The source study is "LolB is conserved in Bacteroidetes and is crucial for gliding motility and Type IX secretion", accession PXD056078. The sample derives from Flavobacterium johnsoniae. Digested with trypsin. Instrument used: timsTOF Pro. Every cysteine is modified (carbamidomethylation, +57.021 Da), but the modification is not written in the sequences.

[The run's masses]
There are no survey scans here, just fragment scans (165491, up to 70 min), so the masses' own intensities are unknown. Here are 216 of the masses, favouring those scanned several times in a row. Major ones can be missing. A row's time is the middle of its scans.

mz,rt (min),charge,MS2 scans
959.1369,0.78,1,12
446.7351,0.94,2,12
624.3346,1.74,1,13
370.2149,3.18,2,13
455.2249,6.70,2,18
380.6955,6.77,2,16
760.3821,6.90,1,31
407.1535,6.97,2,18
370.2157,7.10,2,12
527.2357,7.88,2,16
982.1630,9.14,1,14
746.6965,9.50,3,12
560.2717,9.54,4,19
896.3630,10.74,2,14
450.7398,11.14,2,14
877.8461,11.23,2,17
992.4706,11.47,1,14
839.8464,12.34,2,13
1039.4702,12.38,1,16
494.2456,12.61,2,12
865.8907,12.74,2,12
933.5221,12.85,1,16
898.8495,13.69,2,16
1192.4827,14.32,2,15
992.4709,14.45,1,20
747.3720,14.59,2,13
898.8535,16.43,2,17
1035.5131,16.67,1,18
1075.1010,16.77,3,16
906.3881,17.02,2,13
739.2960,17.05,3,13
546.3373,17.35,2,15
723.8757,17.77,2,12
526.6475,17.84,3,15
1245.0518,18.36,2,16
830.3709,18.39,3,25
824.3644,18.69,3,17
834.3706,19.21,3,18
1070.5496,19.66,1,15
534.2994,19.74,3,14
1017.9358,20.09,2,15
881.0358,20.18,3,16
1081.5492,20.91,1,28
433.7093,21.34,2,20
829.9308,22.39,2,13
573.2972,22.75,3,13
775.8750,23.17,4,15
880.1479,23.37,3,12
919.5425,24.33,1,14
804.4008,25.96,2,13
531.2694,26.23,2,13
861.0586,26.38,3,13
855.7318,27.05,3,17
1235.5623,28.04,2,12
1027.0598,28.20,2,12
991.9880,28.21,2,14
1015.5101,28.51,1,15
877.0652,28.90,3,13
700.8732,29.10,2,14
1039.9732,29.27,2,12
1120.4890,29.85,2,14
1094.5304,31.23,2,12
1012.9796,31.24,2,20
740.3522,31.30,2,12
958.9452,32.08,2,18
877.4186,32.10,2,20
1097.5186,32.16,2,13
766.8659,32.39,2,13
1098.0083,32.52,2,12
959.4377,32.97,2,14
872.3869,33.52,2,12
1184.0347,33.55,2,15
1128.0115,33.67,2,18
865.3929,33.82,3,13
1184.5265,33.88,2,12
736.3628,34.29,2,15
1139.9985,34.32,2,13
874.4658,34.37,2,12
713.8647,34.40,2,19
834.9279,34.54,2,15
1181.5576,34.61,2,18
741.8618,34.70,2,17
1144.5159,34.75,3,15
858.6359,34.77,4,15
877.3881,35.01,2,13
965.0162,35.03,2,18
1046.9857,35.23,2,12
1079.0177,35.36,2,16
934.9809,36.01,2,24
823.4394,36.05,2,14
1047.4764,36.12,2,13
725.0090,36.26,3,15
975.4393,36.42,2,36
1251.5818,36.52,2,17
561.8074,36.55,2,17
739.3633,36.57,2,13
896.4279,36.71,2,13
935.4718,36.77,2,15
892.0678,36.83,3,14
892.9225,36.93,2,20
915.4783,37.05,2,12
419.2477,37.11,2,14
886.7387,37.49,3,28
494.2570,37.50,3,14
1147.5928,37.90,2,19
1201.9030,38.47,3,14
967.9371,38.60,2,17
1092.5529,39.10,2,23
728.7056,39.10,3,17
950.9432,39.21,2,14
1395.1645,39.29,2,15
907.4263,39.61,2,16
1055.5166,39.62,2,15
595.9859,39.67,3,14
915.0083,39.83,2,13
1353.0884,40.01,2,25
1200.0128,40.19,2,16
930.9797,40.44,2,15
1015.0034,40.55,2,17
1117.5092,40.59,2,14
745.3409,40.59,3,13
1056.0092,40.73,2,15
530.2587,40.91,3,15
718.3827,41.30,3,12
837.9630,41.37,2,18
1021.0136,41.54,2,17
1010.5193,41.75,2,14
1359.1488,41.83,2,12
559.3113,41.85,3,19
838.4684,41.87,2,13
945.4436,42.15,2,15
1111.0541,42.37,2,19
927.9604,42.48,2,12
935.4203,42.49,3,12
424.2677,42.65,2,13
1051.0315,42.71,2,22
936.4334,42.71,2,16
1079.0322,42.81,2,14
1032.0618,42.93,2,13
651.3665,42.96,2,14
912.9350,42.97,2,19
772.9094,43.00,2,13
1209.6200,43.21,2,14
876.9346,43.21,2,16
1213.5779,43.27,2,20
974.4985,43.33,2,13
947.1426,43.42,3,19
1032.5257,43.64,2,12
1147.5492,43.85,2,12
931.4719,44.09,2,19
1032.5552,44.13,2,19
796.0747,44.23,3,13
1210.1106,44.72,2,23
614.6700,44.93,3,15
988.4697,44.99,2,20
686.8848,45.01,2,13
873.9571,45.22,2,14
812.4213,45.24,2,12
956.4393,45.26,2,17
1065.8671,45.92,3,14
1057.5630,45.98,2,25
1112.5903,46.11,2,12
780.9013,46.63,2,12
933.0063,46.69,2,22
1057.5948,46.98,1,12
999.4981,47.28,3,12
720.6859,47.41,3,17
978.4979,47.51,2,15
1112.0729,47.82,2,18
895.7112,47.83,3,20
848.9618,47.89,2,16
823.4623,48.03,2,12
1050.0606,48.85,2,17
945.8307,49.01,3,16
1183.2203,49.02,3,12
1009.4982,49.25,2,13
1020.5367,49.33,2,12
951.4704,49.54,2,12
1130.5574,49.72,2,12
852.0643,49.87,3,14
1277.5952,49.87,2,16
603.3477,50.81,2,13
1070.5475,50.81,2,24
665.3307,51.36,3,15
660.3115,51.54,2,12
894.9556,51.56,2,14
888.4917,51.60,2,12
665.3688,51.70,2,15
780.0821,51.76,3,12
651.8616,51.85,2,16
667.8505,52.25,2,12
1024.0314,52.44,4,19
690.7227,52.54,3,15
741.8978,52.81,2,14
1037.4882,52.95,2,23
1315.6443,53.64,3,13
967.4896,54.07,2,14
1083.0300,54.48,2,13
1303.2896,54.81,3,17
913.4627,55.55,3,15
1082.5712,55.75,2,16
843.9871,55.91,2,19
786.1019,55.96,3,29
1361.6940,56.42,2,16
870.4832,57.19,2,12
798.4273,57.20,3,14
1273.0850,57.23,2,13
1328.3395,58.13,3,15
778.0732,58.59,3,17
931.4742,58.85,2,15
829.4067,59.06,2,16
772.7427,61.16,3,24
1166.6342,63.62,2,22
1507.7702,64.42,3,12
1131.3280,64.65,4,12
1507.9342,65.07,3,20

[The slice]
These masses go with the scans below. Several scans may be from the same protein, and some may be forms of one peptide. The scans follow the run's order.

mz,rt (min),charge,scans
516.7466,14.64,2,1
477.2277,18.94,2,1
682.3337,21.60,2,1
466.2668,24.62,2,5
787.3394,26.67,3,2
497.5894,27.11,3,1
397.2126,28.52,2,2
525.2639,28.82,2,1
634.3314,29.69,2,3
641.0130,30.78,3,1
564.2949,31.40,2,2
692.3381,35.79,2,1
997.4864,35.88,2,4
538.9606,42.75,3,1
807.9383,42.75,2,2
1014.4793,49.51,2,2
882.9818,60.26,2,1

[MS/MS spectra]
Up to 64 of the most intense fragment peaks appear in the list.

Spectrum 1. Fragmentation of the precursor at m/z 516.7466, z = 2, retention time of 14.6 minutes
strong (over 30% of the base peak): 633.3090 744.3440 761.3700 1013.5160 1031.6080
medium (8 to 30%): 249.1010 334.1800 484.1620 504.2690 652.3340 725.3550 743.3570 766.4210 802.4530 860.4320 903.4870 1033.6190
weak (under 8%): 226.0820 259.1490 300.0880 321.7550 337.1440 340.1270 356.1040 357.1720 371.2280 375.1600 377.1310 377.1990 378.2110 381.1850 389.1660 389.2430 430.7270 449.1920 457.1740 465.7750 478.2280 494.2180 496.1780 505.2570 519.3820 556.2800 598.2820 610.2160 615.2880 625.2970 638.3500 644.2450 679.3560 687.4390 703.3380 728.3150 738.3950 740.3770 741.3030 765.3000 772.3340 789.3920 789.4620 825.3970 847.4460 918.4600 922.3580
Sequence: GDVQEDELK - 99%
Source protein: Oxidoreductase domain protein (Fjoh_1166, A5FKS2)
Interpreted peaks: y3 389.2430, y4 504.2690, y5 633.3090, y6 761.3700, y6^2 381.1850, y7 860.4320, y7^2 430.7270, b6 644.2450, y3-H2O 371.2280, y5-H2O 615.2880, y6-H2O 743.3570, y6-NH3 744.3440

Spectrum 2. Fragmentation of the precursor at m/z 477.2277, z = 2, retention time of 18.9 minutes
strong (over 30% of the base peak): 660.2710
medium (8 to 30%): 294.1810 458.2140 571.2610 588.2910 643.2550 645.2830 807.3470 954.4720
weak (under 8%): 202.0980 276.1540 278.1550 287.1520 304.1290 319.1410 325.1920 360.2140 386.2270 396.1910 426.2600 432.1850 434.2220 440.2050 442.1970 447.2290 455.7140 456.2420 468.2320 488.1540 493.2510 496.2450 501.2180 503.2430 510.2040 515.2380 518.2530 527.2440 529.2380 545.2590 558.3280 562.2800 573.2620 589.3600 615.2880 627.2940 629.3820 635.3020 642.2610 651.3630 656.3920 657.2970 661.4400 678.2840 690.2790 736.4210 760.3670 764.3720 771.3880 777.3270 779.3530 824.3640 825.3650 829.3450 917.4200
Sequence: no confident match

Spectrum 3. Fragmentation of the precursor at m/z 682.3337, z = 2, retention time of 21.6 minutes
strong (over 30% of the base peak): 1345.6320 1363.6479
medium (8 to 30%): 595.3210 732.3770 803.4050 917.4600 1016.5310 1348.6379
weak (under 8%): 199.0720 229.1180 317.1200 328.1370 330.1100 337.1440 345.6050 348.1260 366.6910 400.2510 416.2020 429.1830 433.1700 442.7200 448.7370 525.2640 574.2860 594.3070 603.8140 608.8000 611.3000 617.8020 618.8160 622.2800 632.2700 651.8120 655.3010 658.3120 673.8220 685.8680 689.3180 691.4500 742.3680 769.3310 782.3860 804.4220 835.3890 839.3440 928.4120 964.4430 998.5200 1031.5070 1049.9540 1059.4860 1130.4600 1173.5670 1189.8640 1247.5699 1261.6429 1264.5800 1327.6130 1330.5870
Sequence: ESMVNAHSYGIR - 90%
Source protein: RNA polymerase sigma-70 factor, ECF subfamily (SAMN05444388_10375, A0A1M5KHK8)
Interpreted peaks: y5 595.3210, y6 732.3770, y6^2 366.6910, y7 803.4050, y8 917.4600, y9 1016.5310, y10^2 574.2860, y11^2 617.8020, b3 348.1260, b6 632.2700, b7 769.3310, y9-H2O 998.5200, y11-H2O^2 608.8000, b2-H2O 199.0720, b3-H2O 330.1100, b4-H2O 429.1830, b8-NH3 839.3440, precursor-NH3^2 673.8220, precursor 1363.6479

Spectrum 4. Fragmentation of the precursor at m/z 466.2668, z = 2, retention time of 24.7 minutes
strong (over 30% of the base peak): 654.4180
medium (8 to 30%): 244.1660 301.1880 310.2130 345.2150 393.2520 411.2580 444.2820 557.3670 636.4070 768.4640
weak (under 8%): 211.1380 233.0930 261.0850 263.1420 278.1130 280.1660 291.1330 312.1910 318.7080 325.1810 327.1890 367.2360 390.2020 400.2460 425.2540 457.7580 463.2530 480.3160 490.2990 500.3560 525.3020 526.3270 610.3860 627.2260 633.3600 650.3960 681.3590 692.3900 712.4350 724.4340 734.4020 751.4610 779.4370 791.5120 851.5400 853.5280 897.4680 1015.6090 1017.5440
Sequence: YNPLVTPK - 90%
Interpreted peaks: y2 244.1660, y3 345.2150, y4 444.2820, y5 557.3670, y6 654.4180, y7 768.4640, b2 278.1130, y6-H2O 636.4070, y6-H2O^2 318.7080, b2-NH3 261.0850, precursor-NH3^2 457.7580, internal PLV 310.2130, internal PLVT 411.2580

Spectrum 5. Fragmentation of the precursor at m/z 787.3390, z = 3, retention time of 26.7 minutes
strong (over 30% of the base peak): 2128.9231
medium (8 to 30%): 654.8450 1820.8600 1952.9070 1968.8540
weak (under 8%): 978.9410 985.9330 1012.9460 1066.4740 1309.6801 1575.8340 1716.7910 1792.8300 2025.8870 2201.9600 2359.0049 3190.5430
Sequence: unknown

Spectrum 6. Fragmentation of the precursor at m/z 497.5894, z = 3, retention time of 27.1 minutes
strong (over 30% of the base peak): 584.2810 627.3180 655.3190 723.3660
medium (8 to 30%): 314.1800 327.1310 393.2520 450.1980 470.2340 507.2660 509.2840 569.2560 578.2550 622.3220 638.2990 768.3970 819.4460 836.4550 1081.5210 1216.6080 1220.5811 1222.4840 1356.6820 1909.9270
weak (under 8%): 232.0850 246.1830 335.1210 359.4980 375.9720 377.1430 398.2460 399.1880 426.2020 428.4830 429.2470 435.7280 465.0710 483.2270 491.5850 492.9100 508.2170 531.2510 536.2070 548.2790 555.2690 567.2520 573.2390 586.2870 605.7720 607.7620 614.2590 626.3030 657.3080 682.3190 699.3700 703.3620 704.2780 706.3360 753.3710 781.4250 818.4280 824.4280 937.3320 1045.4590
Sequence: TRPDNALTNDFVK - 99%
Source protein: MoxR-like ATPase (SAMN05444388_11336, A0A1M5U7V8)
Interpreted peaks: y2 246.1830, y3 393.2520, y5 622.3220, y6 723.3660, y7 836.4550, b4 470.2340, b5 584.2810, b6 655.3190, b7 768.3970, y6-NH3 706.3360, b5-NH3 567.2520, b6-NH3 638.2990, precursor-H2O^3 491.5850, internal PDN 327.1310

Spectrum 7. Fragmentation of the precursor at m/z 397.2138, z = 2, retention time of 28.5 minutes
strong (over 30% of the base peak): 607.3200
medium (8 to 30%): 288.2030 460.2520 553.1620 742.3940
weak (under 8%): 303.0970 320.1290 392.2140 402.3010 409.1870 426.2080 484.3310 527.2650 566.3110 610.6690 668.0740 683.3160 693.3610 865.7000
Sequence: SVFGDIR - 99%
Source protein: Oxidoreductase domain protein (Fjoh_1166, A5FKS2)
Interpreted peaks: y2 288.2030, y4 460.2520, y5 607.3200

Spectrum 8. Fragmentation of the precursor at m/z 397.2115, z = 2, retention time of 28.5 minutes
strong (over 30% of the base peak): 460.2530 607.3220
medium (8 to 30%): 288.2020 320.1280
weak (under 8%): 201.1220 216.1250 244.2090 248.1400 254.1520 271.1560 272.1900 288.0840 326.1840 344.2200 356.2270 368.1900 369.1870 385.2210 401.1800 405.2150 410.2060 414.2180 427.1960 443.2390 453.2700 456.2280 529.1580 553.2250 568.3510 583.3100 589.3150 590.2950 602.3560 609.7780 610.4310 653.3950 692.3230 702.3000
The same precursor as scan 7 and at about the same time. The peaks in common include that scan's y2, y4 and y5.
Sequence: SVFGDIR - 85%
Source protein: Oxidoreductase domain protein (Fjoh_1166, A5FKS2)
Interpreted peaks: y2 288.2020, y4 460.2530, y5 607.3220, y3-H2O 385.2210, y5-H2O 589.3150, y5-NH3 590.2950

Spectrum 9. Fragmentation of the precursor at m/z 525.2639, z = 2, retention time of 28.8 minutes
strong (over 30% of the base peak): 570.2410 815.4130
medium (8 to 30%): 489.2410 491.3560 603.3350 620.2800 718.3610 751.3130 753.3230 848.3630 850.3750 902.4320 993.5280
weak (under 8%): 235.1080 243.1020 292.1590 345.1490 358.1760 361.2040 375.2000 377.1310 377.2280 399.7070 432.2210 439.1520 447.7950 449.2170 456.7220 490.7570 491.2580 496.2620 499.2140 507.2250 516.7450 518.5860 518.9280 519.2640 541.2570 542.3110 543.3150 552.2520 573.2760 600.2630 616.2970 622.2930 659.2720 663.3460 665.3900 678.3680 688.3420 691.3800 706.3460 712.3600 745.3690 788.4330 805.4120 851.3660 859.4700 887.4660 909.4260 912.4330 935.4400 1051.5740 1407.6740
Sequence: FSPDIEDVK - 99%
Source protein: MoxR-like ATPase (SAMN05444388_11336, A0A1M5U7V8)
Interpreted peaks: y3 361.2040, y5 603.3350, y6 718.3610, y7 815.4130, y8 902.4320, b2 235.1080, precursor-NH3^2 516.7450, internal PDIED 570.2410
Apparently also in the isolation window: QVFGKYPMMNAER (3+, m/z 524.26): b3 375.2000, b4 432.2210, y4 489.2410, y5 620.2800

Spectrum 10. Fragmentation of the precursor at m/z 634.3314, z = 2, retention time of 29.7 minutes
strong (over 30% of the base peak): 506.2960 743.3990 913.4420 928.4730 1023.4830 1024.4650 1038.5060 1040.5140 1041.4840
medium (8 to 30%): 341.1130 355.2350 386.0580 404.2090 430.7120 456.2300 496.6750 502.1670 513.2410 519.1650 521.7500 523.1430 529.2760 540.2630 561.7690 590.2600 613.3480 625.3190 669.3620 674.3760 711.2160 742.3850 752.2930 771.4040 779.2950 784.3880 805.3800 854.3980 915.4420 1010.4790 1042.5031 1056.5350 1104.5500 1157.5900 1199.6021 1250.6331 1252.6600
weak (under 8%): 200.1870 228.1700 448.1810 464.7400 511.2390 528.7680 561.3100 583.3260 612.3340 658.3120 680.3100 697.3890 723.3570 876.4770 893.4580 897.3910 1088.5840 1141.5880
Sequence: LIQEDYPYVK - 99%
Source protein: Oxidoreductase domain protein (Fjoh_1166, A5FKS2)
Interpreted peaks: y4 506.2960, y5 669.3620, y6 784.3880, y7 913.4420, y8 1041.4840, b3 355.2350, y2-H2O 228.1700, y8-H2O 1023.4830, y8-NH3 1024.4650, precursor-H2O^2 625.3190

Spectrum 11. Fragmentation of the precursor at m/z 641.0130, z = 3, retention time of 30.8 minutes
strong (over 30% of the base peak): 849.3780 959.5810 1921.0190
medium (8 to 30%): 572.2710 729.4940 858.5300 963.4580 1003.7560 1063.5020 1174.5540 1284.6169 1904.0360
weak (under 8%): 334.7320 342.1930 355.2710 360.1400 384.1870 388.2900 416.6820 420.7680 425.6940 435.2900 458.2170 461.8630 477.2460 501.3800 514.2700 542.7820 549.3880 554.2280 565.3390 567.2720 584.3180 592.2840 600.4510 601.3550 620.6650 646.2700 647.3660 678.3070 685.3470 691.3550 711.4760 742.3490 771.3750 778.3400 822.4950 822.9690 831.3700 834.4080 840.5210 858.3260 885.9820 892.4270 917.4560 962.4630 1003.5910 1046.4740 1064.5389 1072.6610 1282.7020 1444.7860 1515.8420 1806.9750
Sequence: NYKADAEGITEEVIIKK - 99%
Source protein: MoxR-like ATPase (SAMN05444388_11336, A0A1M5U7V8)
Interpreted peaks: y3 388.2900, y4 501.3800, y5 600.4510, y6 729.4940, y7 858.5300, y8 959.5810, y9 1072.6610, y10^2 565.3390, y13 1444.7860, y14 1515.8420, y16 1806.9750, b4 477.2460, b5 592.2840, b8 849.3780, b9 962.4630, b10 1063.5020, y6-H2O 711.4760, y7-H2O 840.5210, y7-H2O^2 420.7680, b8-H2O 831.3700, b8-NH3^2 416.6820, b10-NH3 1046.4740, b11-H2O 1174.5540, internal IIK 355.2710, internal TEE 360.1400

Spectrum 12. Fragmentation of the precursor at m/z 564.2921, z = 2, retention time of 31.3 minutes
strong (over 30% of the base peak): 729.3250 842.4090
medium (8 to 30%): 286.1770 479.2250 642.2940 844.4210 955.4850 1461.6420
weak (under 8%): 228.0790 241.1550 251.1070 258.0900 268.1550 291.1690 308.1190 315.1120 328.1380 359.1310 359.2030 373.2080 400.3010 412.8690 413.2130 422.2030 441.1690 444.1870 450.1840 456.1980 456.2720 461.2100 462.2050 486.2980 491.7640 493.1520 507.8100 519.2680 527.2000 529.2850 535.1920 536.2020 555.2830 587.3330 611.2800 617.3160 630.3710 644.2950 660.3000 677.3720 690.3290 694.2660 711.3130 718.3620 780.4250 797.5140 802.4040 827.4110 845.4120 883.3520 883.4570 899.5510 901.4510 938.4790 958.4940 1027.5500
Sequence: TALLSYGMSGK - 99%
Source protein: Oxidoreductase domain protein (Fjoh_1166, A5FKS2)
Interpreted peaks: y3 291.1690, y4 422.2030, y5 479.2250, y6 642.2940, y7 729.3250, y8 842.4090, y9 955.4850, b3 286.1770, b5 486.2980, y5-H2O 461.2100, y5-NH3 462.2050, y7-H2O 711.3130, y9-NH3 938.4790, precursor-H2O^2 555.2830

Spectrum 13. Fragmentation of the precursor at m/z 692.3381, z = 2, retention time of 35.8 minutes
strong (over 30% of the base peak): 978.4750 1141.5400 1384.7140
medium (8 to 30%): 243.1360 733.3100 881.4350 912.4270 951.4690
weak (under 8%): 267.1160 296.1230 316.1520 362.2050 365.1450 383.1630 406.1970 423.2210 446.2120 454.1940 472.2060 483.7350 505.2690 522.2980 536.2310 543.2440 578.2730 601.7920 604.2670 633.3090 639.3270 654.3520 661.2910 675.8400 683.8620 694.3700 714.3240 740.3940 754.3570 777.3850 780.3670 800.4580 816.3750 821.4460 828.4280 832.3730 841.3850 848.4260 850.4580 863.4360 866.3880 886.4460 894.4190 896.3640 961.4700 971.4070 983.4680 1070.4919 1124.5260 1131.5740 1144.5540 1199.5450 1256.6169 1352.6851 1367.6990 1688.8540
Sequence: LEYPTFEEEVK - 99%
Source protein: MoxR-like ATPase (SAMN05444388_11336, A0A1M5U7V8)
Interpreted peaks: y5 633.3090, y6 780.3670, y7 881.4350, y8 978.4750, y9 1141.5400, b2 243.1360, b3 406.1970, y9-NH3 1124.5260

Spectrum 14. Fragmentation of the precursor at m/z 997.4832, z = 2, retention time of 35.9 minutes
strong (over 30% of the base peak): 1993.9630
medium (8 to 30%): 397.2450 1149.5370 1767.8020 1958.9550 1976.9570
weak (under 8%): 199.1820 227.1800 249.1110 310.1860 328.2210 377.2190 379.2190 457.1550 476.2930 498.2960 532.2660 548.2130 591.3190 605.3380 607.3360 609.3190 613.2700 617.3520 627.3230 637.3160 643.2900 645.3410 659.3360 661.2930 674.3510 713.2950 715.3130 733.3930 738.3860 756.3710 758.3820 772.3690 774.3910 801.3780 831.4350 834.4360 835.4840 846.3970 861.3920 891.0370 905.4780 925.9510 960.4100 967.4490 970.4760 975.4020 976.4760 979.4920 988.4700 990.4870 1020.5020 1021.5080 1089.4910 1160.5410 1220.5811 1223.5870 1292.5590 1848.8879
Sequence: LLTSTEEAEDATQEVMVK - 99%
Source protein: RNA polymerase sigma-70 factor, ECF subfamily (SAMN05444388_10375, A0A1M5KHK8)
Interpreted peaks: y3 377.2190, y4 476.2930, y5 605.3380, y6 733.3930, y7 834.4360, y8 905.4780, y9 1020.5020, y10 1149.5370, y11 1220.5811, y16 1767.8020, b3 328.2210, b6 645.3410, b7 774.3910, b10 1089.4910, b11 1160.5410, b4-H2O 397.2450, b5-H2O 498.2960, b6-H2O 627.3230, b7-H2O 756.3710, a2 199.1820, a6 617.3520, precursor-H2O^2 988.4700, precursor 1993.9630

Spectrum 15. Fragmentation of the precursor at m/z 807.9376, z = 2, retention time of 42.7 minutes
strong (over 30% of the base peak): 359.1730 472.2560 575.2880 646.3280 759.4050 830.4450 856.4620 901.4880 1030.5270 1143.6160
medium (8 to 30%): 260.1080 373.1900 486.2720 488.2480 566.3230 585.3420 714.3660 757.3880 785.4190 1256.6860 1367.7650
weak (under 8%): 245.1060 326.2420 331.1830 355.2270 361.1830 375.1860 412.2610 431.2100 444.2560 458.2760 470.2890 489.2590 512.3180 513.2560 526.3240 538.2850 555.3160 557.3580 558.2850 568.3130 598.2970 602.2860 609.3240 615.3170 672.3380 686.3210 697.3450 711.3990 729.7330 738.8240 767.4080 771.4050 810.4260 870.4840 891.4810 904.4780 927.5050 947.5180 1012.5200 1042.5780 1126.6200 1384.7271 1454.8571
Sequence: VMQIIEAAIASNAQR - 99%
Source protein: Oxidoreductase domain protein (Fjoh_1166, A5FKS2)
Interpreted peaks: y4 488.2480, y5 575.2880, y6 646.3280, y7 759.4050, y8 830.4450, y9 901.4880, y10 1030.5270, y11 1143.6160, y12 1256.6860, y13 1384.7271, b3 359.1730, b4 472.2560, b5 585.3420, b7 785.4190, b8 856.4620, y10-H2O 1012.5200, b5-NH3 568.3130, b7-H2O 767.4080, a3 331.1830, internal MQI 373.1900, internal MQII 486.2720

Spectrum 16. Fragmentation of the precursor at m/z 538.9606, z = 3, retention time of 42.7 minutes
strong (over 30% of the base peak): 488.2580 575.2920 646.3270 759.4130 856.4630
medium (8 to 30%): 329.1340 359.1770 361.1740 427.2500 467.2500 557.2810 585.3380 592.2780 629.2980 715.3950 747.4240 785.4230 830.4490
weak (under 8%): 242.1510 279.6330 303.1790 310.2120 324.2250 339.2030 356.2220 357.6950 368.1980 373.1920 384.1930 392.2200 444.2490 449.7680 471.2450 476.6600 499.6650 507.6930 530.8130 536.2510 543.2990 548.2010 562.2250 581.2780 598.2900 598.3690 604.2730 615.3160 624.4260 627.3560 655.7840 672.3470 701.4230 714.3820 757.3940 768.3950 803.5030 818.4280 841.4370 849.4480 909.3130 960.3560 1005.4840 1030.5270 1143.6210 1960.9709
The same neutral mass as scan 15, at another charge and at about the same time. Recurring here: scan 15's b8, y4, y5, y6, y7, y8, y10 and y11.
Sequence: VMQIIEAAIASNAQR - 99%
Source protein: Oxidoreductase domain protein (Fjoh_1166, A5FKS2)
Interpreted peaks: y2 303.1790, y4 488.2580, y5 575.2920, y6 646.3270, y7 759.4130, y8 830.4490, y10 1030.5270, y11 1143.6210, b3 359.1770, b5 585.3380, b6 714.3820, b7 785.4230, b8 856.4630, y5-H2O 557.2810, y5-NH3^2 279.6330, y6-NH3 629.2980, b7-NH3 768.3950, internal QI 242.1510, internal MQI 373.1920

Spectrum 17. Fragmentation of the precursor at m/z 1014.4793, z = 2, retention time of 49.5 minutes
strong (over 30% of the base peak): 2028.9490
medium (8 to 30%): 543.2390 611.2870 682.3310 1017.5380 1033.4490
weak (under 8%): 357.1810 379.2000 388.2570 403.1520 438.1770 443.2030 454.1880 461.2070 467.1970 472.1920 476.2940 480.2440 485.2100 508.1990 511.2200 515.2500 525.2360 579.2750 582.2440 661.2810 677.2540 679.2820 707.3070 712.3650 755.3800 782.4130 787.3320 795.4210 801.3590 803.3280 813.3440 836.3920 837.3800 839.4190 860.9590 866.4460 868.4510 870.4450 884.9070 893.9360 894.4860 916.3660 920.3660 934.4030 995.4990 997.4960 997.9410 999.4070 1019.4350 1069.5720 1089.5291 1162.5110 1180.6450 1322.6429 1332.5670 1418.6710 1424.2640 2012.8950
Sequence: ENLDAYNNVEALAMTMTK - 99%
Source protein: RNA polymerase sigma-70 factor, ECF subfamily (SAMN05444388_10375, A0A1M5KHK8)
Interpreted peaks: y3 379.2000, y4 480.2440, y5 611.2870, y6 682.3310, y7 795.4210, y8 866.4460, y9 995.4990, y12 1322.6429, y15^2 836.3920, b3 357.1810, b5 543.2390, b8 934.4030, b9 1033.4490, b10 1162.5110, b4-H2O 454.1880, b5-H2O 525.2360, b7-NH3 803.3280, b8-H2O 916.3660, a5 515.2500

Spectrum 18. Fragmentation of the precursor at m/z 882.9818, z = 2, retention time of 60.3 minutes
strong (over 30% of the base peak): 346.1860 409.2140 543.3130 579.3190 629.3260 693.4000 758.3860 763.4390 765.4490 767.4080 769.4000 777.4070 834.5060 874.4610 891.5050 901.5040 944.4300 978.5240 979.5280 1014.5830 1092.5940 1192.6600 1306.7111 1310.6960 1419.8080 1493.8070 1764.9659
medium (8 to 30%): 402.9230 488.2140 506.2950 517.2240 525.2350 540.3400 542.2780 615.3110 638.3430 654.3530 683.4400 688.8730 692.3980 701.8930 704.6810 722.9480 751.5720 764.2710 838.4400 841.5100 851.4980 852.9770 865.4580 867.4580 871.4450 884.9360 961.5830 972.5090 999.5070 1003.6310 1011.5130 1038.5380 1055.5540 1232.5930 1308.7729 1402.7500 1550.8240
Sequence: TLMINTLSQALGLDFK - 99%
Source protein: MoxR-like ATPase (SAMN05444388_11336, A0A1M5U7V8)
Interpreted peaks: y3 409.2140, y5 579.3190, y6 692.3980, y7 763.4390, y8 891.5050, y9 978.5240, y11 1192.6600, y12 1306.7111, y13 1419.8080, y14 1550.8240, b3 346.1860, b8 874.4610, y13-NH3 1402.7500, y13-NH3^2 701.8930, y14-NH3^2 767.4080, b10-H2O 1055.5540, precursor 1764.9659

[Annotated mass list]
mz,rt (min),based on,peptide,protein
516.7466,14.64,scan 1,GDVQEDELK,Oxidoreductase domain protein (A5FKS2)
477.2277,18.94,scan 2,unknown,-
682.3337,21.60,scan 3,ESMVNAHSYGIR,"RNA polymerase sigma-70 factor, ECF subfamily (A0A1M5KHK8)"
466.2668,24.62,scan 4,YNPLVTPK,-
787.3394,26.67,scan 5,unknown,-
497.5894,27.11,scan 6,TRPDNALTNDFVK,MoxR-like ATPase (A0A1M5U7V8)
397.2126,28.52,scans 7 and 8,SVFGDIR,Oxidoreductase domain protein (A5FKS2)
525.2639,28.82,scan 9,FSPDIEDVK,MoxR-like ATPase (A0A1M5U7V8)
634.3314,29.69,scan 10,LIQEDYPYVK,Oxidoreductase domain protein (A5FKS2)
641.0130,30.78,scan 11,NYKADAEGITEEVIIKK,MoxR-like ATPase (A0A1M5U7V8)
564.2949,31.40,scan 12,TALLSYGMSGK,Oxidoreductase domain protein (A5FKS2)
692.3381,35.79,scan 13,LEYPTFEEEVK,MoxR-like ATPase (A0A1M5U7V8)
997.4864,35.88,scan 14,LLTSTEEAEDATQEVMVK,"RNA polymerase sigma-70 factor, ECF subfamily (A0A1M5KHK8)"
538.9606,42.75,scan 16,VMQIIEAAIASNAQR,Oxidoreductase domain protein (A5FKS2)
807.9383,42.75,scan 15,VMQIIEAAIASNAQR,Oxidoreductase domain protein (A5FKS2)
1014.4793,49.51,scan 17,ENLDAYNNVEALAMTMTK,"RNA polymerase sigma-70 factor, ECF subfamily (A0A1M5KHK8)"
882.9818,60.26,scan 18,TLMINTLSQALGLDFK,MoxR-like ATPase (A0A1M5U7V8)

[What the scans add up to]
- Scans 1, 7, 8, 10, 12, 15 and 16: 5 peptides of Oxidoreductase domain protein (Fjoh_1166, A5FKS2). These scans cover residues 6-16, 41-50, 193-199, 251-259 and 327-341 of its 346 residues.
- Scans 3, 14 and 17: 3 peptides of RNA polymerase sigma-70 factor, ECF subfamily (SAMN05444388_10375, A0A1M5KHK8). These scans cover residues 24-41, 47-64 and 158-169 of its 169 residues.
- Scans 6, 9, 11, 13 and 18: 5 peptides of MoxR-like ATPase (SAMN05444388_11336, A0A1M5U7V8). These scans cover residues 56-71, 177-187, 236-248, 277-285 and 299-315 of its 317 residues.